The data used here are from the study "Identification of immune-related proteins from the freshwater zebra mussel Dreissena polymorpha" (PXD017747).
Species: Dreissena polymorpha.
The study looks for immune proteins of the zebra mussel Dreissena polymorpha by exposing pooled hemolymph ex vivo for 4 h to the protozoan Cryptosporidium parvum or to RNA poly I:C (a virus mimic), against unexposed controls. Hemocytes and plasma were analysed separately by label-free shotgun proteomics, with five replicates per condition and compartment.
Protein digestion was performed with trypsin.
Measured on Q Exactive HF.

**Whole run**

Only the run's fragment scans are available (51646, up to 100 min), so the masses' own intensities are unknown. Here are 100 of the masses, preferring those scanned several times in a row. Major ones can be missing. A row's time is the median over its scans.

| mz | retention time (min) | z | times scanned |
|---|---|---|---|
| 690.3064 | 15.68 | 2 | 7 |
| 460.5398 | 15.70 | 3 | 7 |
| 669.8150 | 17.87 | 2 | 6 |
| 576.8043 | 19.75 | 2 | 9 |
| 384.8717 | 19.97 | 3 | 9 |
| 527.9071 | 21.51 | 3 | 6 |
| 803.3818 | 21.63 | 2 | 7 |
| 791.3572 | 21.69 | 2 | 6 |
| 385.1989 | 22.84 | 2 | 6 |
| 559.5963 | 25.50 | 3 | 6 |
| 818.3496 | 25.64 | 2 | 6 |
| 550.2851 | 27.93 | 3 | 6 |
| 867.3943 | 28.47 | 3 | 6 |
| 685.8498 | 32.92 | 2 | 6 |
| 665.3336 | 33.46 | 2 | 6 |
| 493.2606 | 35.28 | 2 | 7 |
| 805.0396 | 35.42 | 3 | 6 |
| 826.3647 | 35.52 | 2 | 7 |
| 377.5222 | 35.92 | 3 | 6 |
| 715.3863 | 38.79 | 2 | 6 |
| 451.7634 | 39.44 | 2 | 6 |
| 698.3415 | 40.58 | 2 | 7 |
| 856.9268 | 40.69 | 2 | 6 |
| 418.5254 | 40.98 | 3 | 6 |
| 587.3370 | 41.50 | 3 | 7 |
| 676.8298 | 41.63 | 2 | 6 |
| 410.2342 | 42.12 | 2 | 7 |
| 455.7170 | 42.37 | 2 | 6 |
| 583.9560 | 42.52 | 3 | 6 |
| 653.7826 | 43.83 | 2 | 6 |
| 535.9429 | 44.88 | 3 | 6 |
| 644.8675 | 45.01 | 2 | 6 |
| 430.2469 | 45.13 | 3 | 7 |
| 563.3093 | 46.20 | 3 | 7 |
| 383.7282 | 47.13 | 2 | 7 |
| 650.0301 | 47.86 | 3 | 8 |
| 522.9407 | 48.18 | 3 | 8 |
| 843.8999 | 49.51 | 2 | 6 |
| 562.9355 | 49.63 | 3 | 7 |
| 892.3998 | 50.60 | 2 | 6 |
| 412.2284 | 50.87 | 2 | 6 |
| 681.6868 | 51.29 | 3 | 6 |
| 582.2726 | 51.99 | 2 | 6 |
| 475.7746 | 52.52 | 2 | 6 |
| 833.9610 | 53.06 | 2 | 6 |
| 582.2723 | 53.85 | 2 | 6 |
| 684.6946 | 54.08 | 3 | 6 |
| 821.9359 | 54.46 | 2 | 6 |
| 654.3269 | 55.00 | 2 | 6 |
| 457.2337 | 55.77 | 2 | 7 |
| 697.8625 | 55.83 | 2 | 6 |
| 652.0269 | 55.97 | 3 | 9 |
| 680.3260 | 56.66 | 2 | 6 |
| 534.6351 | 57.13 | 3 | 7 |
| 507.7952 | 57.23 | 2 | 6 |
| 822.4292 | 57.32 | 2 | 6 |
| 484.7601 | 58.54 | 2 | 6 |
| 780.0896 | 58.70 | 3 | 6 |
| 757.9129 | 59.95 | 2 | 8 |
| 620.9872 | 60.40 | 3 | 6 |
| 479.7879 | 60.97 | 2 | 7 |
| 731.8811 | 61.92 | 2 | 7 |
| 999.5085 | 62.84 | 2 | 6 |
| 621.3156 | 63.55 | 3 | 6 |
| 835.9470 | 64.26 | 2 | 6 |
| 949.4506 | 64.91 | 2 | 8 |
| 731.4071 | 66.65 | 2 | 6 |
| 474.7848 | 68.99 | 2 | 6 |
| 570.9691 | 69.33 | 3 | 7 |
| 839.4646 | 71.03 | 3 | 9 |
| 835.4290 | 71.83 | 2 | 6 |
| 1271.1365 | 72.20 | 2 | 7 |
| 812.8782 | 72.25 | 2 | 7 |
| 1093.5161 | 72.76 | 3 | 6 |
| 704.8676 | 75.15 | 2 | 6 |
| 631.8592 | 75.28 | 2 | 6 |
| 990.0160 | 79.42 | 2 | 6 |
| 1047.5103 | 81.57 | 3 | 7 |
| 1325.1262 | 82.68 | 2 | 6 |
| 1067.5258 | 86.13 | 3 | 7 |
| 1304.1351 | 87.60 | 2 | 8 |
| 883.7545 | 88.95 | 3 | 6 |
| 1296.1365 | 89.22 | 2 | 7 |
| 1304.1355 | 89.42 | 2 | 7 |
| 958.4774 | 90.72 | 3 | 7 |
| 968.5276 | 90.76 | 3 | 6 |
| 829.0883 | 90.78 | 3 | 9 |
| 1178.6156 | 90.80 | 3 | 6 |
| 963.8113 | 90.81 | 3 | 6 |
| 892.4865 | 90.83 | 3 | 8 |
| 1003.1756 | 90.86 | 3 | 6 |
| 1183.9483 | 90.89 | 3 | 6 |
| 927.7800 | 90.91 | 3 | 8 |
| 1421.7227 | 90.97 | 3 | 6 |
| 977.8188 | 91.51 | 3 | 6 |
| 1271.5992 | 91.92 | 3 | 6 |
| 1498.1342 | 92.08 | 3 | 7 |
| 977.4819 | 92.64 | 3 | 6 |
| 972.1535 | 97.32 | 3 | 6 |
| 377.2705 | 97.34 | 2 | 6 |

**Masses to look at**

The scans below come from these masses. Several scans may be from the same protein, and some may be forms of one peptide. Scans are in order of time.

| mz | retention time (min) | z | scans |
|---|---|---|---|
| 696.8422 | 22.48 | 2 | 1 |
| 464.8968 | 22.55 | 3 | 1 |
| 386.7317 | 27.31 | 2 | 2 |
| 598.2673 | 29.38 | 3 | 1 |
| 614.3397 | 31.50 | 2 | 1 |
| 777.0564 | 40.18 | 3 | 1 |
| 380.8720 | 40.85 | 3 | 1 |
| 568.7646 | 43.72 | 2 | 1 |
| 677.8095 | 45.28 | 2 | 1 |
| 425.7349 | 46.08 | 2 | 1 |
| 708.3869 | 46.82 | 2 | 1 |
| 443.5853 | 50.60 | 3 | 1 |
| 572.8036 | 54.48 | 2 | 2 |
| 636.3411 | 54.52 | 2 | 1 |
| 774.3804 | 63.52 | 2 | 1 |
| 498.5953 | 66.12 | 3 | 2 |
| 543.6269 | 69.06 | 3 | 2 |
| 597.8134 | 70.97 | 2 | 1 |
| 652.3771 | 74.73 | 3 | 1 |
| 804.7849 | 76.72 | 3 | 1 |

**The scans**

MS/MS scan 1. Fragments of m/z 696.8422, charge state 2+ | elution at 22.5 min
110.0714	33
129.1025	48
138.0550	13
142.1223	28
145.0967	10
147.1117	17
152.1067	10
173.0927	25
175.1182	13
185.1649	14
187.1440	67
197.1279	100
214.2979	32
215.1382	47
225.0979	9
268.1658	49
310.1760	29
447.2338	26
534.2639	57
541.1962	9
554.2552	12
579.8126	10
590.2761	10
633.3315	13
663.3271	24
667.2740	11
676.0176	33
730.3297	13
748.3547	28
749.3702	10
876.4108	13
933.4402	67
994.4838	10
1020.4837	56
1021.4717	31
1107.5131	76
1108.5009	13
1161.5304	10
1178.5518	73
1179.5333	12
Best match: LTASSGQDVSHYK
Conf.: 0.99
Protein: Fibrinogen C-terminal domain-containing protein (DPMN_157166, A0A9D4EEY0)
Ions assigned: y1 = 147.1117 | y2 = 310.1760 | y3 = 447.2338 | y4 = 534.2639 | y5 = 633.3315 | y6 = 748.3547 | y7 = 876.4108 | y8 = 933.4402 | y9 = 1020.4837 | y10 = 1107.5131 | y10++ = 554.2552 | y11 = 1178.5518 | b2 = 215.1382 | y1-H2O = 129.1025 | y11-NH3 = 1161.5304 | b2-H2O = 197.1279 | b3-H2O = 268.1658 | a2 = 187.1440 | int. TA-CO = 145.0967 | int. TA = 173.0927 | int. SH = 225.0979 | H immonium = 110.0714

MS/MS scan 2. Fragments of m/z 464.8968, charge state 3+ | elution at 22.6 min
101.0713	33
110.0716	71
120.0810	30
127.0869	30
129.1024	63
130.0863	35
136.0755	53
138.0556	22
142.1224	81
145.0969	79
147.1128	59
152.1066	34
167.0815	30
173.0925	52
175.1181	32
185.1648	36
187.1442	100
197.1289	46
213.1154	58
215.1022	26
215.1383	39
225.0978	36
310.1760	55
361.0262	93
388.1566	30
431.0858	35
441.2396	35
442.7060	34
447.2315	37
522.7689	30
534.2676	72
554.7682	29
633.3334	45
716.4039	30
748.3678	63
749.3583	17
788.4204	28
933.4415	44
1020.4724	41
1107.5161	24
The same neutral mass as scan 1, in a different charge state and at about the same time. Shared peaks include that scan's y2, y3, y4, y5, y6, y8, y9 and y10.
Best match: LTASSGQDVSHYK
Conf.: 0.99
Protein: Fibrinogen C-terminal domain-containing protein (DPMN_157166, A0A9D4EEY0)
Ions assigned: y1 = 147.1128 | y2 = 310.1760 | y3 = 447.2315 | y4 = 534.2676 | y5 = 633.3334 | y6 = 748.3678 | y8 = 933.4415 | y9 = 1020.4724 | y10 = 1107.5161 | b2 = 215.1383 | y1-H2O = 129.1024 | y1-NH3 = 130.0863 | b2-H2O = 197.1289 | a2 = 187.1442 | int. TA-CO = 145.0969 | int. TA = 173.0925 | int. DV = 215.1022 | int. SH = 225.0978 | Q immonium = 101.0713 | H immonium = 110.0716 | Y immonium = 136.0755

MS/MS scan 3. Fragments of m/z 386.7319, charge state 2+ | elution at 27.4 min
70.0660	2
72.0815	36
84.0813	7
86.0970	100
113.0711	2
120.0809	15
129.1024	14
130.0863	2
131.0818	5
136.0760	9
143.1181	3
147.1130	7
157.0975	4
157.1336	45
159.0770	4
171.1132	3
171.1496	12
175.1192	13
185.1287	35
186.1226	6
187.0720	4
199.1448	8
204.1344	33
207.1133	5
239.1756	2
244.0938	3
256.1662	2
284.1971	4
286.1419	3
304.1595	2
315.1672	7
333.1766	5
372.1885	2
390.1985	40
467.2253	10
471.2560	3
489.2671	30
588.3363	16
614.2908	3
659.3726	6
Best match: LAVVGEGK
Conf.: 0.99
Protein: Actin-interacting protein 1 (DPMN_067176, A0A9D4BL51)
Ions assigned: y1 = 147.1130 | y2 = 204.1344 | y3 = 333.1766 | y4 = 390.1985 | y5 = 489.2671 | y6 = 588.3363 | y7 = 659.3726 | b2 = 185.1287 | b3 = 284.1971 | y1-H2O = 129.1024 | y1-NH3 = 130.0863 | y2-H2O = 186.1226 | y3-H2O = 315.1672 | y4-H2O = 372.1885 | y5-H2O = 471.2560 | a2 = 157.1336 | int. AV-CO = 143.1181 | int. VG = 157.0975 | int. GE-CO = 159.0770 | int. AV = 171.1132 | int. VV-CO = 171.1496 | int. GE = 187.0720 | int. VV = 199.1448 | int. GEG = 244.0938 | int. VVG = 256.1662 | int. VGE = 286.1419 | V immonium = 72.0815 | K-NH3 immonium = 84.0813 | L/I immonium = 86.0970

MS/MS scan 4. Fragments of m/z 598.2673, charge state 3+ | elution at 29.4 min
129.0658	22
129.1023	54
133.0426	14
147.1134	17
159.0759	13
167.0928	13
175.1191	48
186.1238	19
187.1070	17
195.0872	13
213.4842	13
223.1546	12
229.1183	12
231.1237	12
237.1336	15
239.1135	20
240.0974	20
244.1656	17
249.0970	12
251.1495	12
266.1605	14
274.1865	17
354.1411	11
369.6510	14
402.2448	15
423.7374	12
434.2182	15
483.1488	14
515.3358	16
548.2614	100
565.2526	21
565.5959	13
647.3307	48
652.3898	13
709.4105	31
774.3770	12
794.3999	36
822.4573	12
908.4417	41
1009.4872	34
Best match: QQNM(ox)EHTNFVNC(cam)VR
Conf.: 0.99
Protein: Actin-interacting protein 1 (DPMN_067176, A0A9D4BL51)
Ions assigned: y1 = 175.1191 | y2 = 274.1865 | y3 = 434.2182 | y4 = 548.2614 | y5 = 647.3307 | y6 = 794.3999 | y7 = 908.4417 | y8 = 1009.4872 | b2-H2O = 239.1135 | b2-NH3 = 240.0974 | b3-NH3 = 354.1411 | C(cam) immonium = 133.0426

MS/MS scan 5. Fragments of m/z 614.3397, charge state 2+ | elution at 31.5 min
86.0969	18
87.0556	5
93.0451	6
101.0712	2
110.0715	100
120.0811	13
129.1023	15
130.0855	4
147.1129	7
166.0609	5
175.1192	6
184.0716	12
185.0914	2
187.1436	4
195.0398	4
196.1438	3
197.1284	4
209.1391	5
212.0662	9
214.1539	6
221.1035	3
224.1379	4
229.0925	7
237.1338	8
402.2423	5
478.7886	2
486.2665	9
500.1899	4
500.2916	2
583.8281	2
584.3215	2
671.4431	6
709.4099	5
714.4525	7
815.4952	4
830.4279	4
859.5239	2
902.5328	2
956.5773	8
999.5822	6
Best match: NNPSTPSK(carb)VLK
Conf.: 0.85
Protein: Actin-interacting protein 1 (DPMN_067176, A0A9D4BL51)
Ions assigned: y1 = 147.1129 | y6 = 714.4525 | y7 = 815.4952 | y8 = 902.5328 | y9 = 999.5822 | y9++ = 500.2916 | b2 = 229.0925 | y1-H2O = 129.1023 | y1-NH3 = 130.0855 | b2-NH3 = 212.0662 | a1 = 87.0556 | L/I immonium = 86.0969

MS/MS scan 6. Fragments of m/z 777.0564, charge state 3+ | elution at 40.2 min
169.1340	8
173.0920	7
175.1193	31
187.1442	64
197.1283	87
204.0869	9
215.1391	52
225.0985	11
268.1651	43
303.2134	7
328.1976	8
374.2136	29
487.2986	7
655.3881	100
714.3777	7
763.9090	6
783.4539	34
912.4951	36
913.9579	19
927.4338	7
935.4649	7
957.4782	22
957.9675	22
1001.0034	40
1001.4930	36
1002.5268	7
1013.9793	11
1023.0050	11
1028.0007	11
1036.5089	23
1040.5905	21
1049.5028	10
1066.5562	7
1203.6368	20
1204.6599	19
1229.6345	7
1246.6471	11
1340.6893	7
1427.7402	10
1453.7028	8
Best match: none found

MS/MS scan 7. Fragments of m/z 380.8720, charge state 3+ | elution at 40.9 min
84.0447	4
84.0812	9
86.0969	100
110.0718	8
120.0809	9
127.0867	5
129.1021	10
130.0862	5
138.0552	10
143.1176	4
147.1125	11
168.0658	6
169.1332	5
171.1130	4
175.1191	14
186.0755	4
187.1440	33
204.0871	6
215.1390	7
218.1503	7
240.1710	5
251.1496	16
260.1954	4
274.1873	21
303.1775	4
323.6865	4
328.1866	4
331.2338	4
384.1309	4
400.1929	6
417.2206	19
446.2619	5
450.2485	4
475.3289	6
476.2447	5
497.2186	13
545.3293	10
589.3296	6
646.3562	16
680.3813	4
Best match: LHMDIINQR with an M+1 precursor
Conf.: 0.99
Protein: C1q domain-containing protein (DPMN_138144, A0A9D4JFC2)
Ions assigned: y1 = 175.1191 | y2 = 303.1775 | y3 = 417.2206 | b2 = 251.1496 | b4 = 497.2186 | y3-NH3 = 400.1929 | int. HMD = 384.1309 | Q-NH3 immonium = 84.0447 | L/I immonium = 86.0969 | H immonium = 110.0718

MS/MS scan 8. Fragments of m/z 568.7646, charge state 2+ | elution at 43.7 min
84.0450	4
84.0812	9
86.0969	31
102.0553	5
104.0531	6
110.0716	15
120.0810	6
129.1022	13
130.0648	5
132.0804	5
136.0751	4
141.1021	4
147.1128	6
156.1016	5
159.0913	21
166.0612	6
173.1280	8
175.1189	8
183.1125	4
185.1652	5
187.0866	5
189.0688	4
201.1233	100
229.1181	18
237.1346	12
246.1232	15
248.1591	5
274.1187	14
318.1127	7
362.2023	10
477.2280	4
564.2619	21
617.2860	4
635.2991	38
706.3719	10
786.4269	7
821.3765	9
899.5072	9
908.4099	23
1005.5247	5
Best match: DISWASDNTK
Conf.: 0.99
Protein: Actin-interacting protein 1 (DPMN_067176, A0A9D4BL51)
Ions assigned: y1 = 147.1128 | y2 = 248.1591 | y3 = 362.2023 | y4 = 477.2280 | y5 = 564.2619 | y6 = 635.2991 | y7 = 821.3765 | y8 = 908.4099 | b2 = 229.1181 | y1-H2O = 129.1022 | y5-NH3++ = 274.1187 | y6-H2O = 617.2860 | a2 = 201.1233 | K-NH3 immonium = 84.0812 | L/I immonium = 86.0969 | W immonium = 159.0913

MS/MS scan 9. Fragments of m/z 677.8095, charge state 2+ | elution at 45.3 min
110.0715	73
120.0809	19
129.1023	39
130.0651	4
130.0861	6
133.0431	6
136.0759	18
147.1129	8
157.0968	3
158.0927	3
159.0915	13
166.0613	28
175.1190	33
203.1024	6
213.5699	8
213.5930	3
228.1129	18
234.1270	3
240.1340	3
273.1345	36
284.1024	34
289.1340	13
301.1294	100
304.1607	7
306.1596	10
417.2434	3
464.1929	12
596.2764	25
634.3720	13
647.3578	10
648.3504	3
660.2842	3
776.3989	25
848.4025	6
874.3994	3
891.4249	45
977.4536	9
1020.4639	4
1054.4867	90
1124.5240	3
Best match: YHYDEMVLER
Conf.: 0.99
Protein: C1q domain-containing protein (DPMN_138144, A0A9D4JFC2)
Ions assigned: y1 = 175.1190 | y2 = 304.1607 | y3 = 417.2434 | y5 = 647.3578 | y6 = 776.3989 | y7 = 891.4249 | y8 = 1054.4867 | y9++ = 596.2764 | b2 = 301.1294 | b3 = 464.1929 | y1-NH3 = 158.0927 | y7-NH3 = 874.3994 | a2 = 273.1345 | H immonium = 110.0715 | Y immonium = 136.0759

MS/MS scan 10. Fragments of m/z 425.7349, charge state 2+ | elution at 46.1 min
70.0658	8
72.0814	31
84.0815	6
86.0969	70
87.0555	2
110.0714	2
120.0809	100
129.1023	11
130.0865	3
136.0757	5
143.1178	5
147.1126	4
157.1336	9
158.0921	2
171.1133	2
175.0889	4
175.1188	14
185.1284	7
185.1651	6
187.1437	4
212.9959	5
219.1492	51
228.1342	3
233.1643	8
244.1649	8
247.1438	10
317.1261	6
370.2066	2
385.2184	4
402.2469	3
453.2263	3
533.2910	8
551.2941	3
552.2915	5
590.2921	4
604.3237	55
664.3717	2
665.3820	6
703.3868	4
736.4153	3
Best match: FVAMNIR
Conf.: 0.99
Protein: Fibrinogen C-terminal domain-containing protein (DPMN_157166, A0A9D4EEY0)
Ions assigned: y1 = 175.1188 | y3 = 402.2469 | y4 = 533.2910 | y5 = 604.3237 | y6 = 703.3868 | b2 = 247.1438 | y1-NH3 = 158.0921 | y3-NH3 = 385.2184 | a2 = 219.1492 | int. VA-CO = 143.1178 | int. VA = 171.1133 | int. NI = 228.1342 | int. AMN = 317.1261 | V immonium = 72.0814 | L/I immonium = 86.0969 | N immonium = 87.0555 | F immonium = 120.0809

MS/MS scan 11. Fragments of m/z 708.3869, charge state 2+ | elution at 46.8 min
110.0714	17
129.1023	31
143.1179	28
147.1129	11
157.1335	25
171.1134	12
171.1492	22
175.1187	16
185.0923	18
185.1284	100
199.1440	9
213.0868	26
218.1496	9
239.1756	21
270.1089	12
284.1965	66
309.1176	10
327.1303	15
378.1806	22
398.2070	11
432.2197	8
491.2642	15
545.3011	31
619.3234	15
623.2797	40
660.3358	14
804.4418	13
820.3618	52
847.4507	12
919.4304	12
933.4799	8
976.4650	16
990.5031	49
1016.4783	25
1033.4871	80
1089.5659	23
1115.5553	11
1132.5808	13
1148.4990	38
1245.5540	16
Best match: no reliable match

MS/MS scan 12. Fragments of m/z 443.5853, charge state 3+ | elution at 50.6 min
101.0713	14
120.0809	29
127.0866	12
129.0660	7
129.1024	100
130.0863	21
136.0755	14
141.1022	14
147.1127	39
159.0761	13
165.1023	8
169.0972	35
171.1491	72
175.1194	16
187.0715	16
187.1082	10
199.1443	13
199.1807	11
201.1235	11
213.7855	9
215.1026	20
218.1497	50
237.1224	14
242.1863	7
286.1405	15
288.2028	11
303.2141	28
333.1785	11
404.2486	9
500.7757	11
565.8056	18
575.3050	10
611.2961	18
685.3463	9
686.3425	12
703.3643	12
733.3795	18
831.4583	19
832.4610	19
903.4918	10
Best match: VVDALKQIEDAK
Conf.: 0.99
Protein: a variant or close relative of C1q domain-containing protein (DPMN_133675, A0A9D4JF19)
Ions assigned: y1 = 147.1127 | y2 = 218.1497 | y3 = 333.1785 | y5 = 575.3050 | y6 = 703.3643 | y7 = 831.4583 | y10++ = 565.8056 | b2 = 199.1443 | y1-H2O = 129.1024 | y1-NH3 = 130.0863 | y2-NH3 = 201.1235 | y6-H2O = 685.3463 | y6-NH3 = 686.3425 | a2 = 171.1491 | int. VDA = 286.1405 | Q immonium = 101.0713 | y7 isotope = 832.4610

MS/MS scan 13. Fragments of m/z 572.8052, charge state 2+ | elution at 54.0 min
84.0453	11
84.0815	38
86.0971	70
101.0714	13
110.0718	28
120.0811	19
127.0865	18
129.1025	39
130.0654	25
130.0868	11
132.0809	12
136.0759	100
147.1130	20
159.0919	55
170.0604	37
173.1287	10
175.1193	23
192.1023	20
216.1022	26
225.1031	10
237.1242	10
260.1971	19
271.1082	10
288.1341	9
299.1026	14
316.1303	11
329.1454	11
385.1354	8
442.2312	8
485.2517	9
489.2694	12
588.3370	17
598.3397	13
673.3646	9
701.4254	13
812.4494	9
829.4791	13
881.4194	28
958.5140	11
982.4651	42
Best match: WEQIVNDIK
Conf.: 0.99
Protein: C1q domain-containing protein (DPMN_138144, A0A9D4JFC2)
Ions assigned: y1 = 147.1130 | y2 = 260.1971 | y4 = 489.2694 | y5 = 588.3370 | y6 = 701.4254 | y7 = 829.4791 | y8 = 958.5140 | b2 = 316.1303 | y1-H2O = 129.1025 | y1-NH3 = 130.0868 | y7-NH3 = 812.4494 | a2 = 288.1341 | int. VND = 329.1454 | int. IVND = 442.2312 | E-H2O immonium = 84.0453 | K-NH3 immonium = 84.0815 | L/I immonium = 86.0971 | Q immonium = 101.0714 | W immonium = 159.0919

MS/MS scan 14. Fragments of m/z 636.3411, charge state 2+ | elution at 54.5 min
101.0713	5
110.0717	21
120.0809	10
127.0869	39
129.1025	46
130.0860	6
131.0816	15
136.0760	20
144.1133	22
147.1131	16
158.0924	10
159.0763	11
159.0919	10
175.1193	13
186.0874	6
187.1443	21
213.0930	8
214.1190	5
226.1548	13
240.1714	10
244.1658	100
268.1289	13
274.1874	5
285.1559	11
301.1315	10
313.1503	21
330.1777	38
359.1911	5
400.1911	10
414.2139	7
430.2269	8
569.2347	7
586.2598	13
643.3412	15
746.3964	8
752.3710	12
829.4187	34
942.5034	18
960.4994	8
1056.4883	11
Best match: SAK(carb)IWNVADPK
Conf.: 0.90
Protein: Actin-interacting protein 1 (DPMN_067176, A0A9D4BL51)
Ions assigned: y1 = 147.1131 | y2 = 244.1658 | y3 = 359.1911 | y4 = 430.2269 | y6 = 643.3412 | y7 = 829.4187 | y8 = 942.5034 | b2 = 159.0763 | b3 = 330.1777 | y1-H2O = 129.1025 | y1-NH3 = 130.0860 | y2-H2O = 226.1548 | b3-NH3 = 313.1503 | a2 = 131.0816 | int. NV = 214.1190 | int. NVA = 285.1559 | int. WN = 301.1315 | int. IWN = 414.2139 | W immonium = 159.0919

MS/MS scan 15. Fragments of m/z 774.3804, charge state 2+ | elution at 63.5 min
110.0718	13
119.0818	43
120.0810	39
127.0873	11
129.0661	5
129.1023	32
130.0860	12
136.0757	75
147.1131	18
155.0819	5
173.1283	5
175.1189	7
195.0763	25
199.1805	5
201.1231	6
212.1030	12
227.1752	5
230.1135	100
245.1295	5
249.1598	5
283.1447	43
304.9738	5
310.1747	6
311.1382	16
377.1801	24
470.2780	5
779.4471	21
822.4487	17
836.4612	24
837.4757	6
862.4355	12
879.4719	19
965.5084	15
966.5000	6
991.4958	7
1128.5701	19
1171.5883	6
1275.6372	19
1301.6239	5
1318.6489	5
Best match: TQFYEGPPFK(carb)YK
Conf.: 0.70
Protein: Actin-interacting protein 1 (DPMN_067176, A0A9D4BL51), if the peptide is right
Ions assigned: y1 = 147.1131 | y2 = 310.1747 | y6 = 822.4487 | y7 = 879.4719 | y9 = 1171.5883 | y10 = 1318.6489 | b2 = 230.1135 | b3 = 377.1801 | y1-H2O = 129.1023 | y1-NH3 = 130.0860 | y7-NH3 = 862.4355 | y8-NH3 = 991.4958 | y10-NH3 = 1301.6239 | b2-H2O = 212.1030 | int. GP-CO = 127.0873 | int. GP = 155.0819 | int. PF = 245.1295 | int. FY-CO = 283.1447 | int. FY = 311.1382 | F immonium = 120.0810 | Y immonium = 136.0757

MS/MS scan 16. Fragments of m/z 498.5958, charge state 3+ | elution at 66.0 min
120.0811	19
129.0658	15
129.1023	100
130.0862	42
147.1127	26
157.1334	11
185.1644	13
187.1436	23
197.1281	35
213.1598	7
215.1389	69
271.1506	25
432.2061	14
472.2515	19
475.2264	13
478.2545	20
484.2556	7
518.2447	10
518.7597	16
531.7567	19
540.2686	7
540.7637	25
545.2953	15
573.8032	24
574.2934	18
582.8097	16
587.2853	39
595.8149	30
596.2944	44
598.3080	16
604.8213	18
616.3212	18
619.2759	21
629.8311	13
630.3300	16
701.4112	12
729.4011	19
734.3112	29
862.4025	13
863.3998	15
Best match: none found

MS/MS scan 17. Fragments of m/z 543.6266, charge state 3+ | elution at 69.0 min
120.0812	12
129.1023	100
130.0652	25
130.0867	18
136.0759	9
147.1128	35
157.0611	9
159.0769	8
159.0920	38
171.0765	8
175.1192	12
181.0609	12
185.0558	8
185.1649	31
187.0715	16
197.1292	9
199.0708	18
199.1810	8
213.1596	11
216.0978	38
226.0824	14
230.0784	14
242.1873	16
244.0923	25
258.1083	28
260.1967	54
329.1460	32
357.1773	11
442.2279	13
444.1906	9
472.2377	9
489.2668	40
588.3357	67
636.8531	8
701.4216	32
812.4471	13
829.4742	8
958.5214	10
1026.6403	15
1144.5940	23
Compared with scan 13, the neutral mass is about 484.26 Da heavier. Shared peaks include that scan's y1, y2, y4, y5, y6, y7 and y8.
Best match: NEIKWEQIVNDIK
Conf.: 0.99
Protein: C1q domain-containing protein (DPMN_138144, A0A9D4JFC2)
Ions assigned: y1 = 147.1128 | y2 = 260.1967 | y4 = 489.2668 | y5 = 588.3357 | y6 = 701.4216 | y7 = 829.4742 | y8 = 958.5214 | y9 = 1144.5940 | y10++ = 636.8531 | b2 = 244.0923 | b3 = 357.1773 | y1-H2O = 129.1023 | y1-NH3 = 130.0867 | y2-H2O = 242.1873 | y4-NH3 = 472.2377 | y7-NH3 = 812.4471 | b2-H2O = 226.0824 | a2 = 216.0978 | int. IV-CO = 185.1649 | int. IV = 213.1596 | int. ND = 230.0784 | int. EQ = 258.1083 | int. VND = 329.1460 | int. IVND = 442.2279 | int. WEQ = 444.1906 | W immonium = 159.0920

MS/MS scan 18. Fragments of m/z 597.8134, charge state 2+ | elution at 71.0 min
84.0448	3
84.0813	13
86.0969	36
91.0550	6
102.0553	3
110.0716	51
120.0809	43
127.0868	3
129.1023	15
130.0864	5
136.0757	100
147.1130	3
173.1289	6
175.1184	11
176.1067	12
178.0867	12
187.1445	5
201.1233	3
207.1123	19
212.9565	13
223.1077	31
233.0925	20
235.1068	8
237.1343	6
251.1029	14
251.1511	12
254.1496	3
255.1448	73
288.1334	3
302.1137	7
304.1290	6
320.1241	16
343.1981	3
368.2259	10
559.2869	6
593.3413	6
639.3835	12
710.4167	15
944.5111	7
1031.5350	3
Best match: YSSFAGTLIHV
Conf.: 0.99
Protein: C1q domain-containing protein (DPMN_133675, A0A9D4JF19)
Ions assigned: y2 = 255.1448 | y3 = 368.2259 | y6 = 639.3835 | y7 = 710.4167 | y9 = 944.5111 | y10 = 1031.5350 | b2 = 251.1029 | y2-H2O = 237.1343 | b2-H2O = 233.0925 | b3-H2O = 320.1241 | a2 = 223.1077 | int. SF-CO = 207.1123 | int. SF = 235.1068 | int. IH = 251.1511 | int. AGTL = 343.1981 | L/I immonium = 86.0969 | H immonium = 110.0716 | F immonium = 120.0809 | Y immonium = 136.0757

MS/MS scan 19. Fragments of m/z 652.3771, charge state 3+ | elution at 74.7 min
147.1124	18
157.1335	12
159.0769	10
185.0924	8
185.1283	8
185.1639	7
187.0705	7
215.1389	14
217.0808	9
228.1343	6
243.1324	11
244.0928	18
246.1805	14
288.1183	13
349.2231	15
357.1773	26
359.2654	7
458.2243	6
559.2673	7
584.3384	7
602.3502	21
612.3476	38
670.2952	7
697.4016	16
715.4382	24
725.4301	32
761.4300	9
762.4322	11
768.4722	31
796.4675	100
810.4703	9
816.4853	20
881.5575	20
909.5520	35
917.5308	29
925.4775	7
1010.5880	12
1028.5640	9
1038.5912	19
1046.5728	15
Best match: VLRNELALETTLNEIVK
Conf.: 0.99
Protein: C1q domain-containing protein (DPMN_133675, A0A9D4JF19)
Ions assigned: y1 = 147.1124 | y2 = 246.1805 | y3 = 359.2654 | y5 = 602.3502 | y6 = 715.4382 | y7 = 816.4853 | y8 = 917.5308 | y9 = 1046.5728 | b5 = 612.3476 | b6 = 725.4301 | b7 = 796.4675 | b8 = 909.5520 | b9 = 1038.5912 | y5-H2O = 584.3384 | y9-H2O = 1028.5640 | a2 = 185.1639 | a7 = 768.4722 | a8 = 881.5575 | int. LA-CO = 157.1335 | int. LA = 185.1283 | int. TL = 215.1389 | int. LN = 228.1343 | int. EL = 243.1324 | int. NE = 244.0928 | int. NEL = 357.1773 | int. TLNE = 458.2243

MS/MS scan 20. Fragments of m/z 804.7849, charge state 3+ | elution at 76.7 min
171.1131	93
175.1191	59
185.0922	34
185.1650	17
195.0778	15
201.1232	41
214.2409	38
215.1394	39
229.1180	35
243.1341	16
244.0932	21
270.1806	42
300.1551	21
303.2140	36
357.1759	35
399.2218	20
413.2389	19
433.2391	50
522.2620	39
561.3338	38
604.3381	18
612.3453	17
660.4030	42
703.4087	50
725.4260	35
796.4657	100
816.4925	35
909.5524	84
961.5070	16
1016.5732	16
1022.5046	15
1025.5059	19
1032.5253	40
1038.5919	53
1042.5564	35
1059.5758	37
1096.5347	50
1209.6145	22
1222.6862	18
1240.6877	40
Compared with scan 19, this peptide measures about 457.22 Da heavier. Recurring here: that scan's b5, b6, b7, b8 and b9. Moved by the same mass: that scan's y1 to 604.3381 (y5 here), y2 to 703.4087 (y6 here), y3 to 816.4925 (y7 here), y5 to 1059.5758 (y9 here).
Best match: VLRNELALETTLNEIVK(carb)TNAK
Conf.: 0.90
Protein: C1q domain-containing protein (DPMN_133675, A0A9D4JF19)
Ions assigned: y4 = 433.2391 | y5 = 604.3381 | y6 = 703.4087 | y7 = 816.4925 | y9 = 1059.5758 | b5 = 612.3453 | b6 = 725.4260 | b7 = 796.4657 | b8 = 909.5524 | b9 = 1038.5919 | b11 = 1240.6877 | y2-NH3 = 201.1232 | y9-NH3 = 1042.5564 | b11-H2O = 1222.6862 | a2 = 185.1650 | int. TL = 215.1394 | int. EL = 243.1341 | int. NE = 244.0932 | int. NEL = 357.1759

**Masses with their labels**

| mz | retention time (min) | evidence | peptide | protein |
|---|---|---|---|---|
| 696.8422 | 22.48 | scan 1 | LTASSGQDVSHYK | Fibrinogen C-terminal domain-containing protein (A0A9D4EEY0) |
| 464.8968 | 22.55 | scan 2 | LTASSGQDVSHYK | Fibrinogen C-terminal domain-containing protein (A0A9D4EEY0) |
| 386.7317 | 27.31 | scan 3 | LAVVGEGK | Actin-interacting protein 1 (A0A9D4BL51) |
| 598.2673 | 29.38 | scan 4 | QQNM(ox)EHTNFVNC(cam)VR | Actin-interacting protein 1 (A0A9D4BL51) |
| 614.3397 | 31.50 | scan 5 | NNPSTPSK(carb)VLK | Actin-interacting protein 1 (A0A9D4BL51) |
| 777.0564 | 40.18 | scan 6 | unlabelled | - |
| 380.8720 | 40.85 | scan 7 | LHMDIINQR with an M+1 precursor | C1q domain-containing protein (A0A9D4JFC2) |
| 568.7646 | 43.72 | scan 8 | DISWASDNTK | Actin-interacting protein 1 (A0A9D4BL51) |
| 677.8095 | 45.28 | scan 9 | YHYDEMVLER | C1q domain-containing protein (A0A9D4JFC2) |
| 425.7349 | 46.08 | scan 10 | FVAMNIR | Fibrinogen C-terminal domain-containing protein (A0A9D4EEY0) |
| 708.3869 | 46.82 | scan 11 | unlabelled | - |
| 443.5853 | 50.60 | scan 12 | VVDALKQIEDAK | a variant or close relative of C1q domain-containing protein (A0A9D4JF19) |
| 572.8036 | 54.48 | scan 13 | WEQIVNDIK | C1q domain-containing protein (A0A9D4JFC2) |
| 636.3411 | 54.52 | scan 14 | SAK(carb)IWNVADPK | Actin-interacting protein 1 (A0A9D4BL51) |
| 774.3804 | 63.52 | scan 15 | TQFYEGPPFK(carb)YK (uncertain) | Actin-interacting protein 1 (A0A9D4BL51), if the peptide is right |
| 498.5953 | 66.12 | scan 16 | unlabelled | - |
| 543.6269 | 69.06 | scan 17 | NEIKWEQIVNDIK | C1q domain-containing protein (A0A9D4JFC2) |
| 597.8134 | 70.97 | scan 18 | YSSFAGTLIHV | C1q domain-containing protein (A0A9D4JF19) |
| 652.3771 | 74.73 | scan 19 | VLRNELALETTLNEIVK | C1q domain-containing protein (A0A9D4JF19) |
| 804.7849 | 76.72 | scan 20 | VLRNELALETTLNEIVK(carb)TNAK | C1q domain-containing protein (A0A9D4JF19) |

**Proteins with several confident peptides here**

- Scans 1, 2 and 10: 2 peptides of Fibrinogen C-terminal domain-containing protein (DPMN_157166, A0A9D4EEY0). These scans cover residues 87-99 and 465-471 of its 471 residues.
- Scans 3, 4, 5, 8 and 14: 5 peptides of Actin-interacting protein 1 (DPMN_067176, A0A9D4BL51). These scans cover residues 108-125, 184-197, 257-267 and 310-320 of its 607 residues. Scan 15 may belong here too.
- Scans 7, 9, 13 and 17: 4 peptides of C1q domain-containing protein (DPMN_138144, A0A9D4JFC2). These scans cover residues 30-39, 43-55 and 126-134 of its 270 residues.
- Scans 12, 18, 19 and 20: 4 peptides of C1q domain-containing protein (DPMN_133675, A0A9D4JF19) or of its close relatives.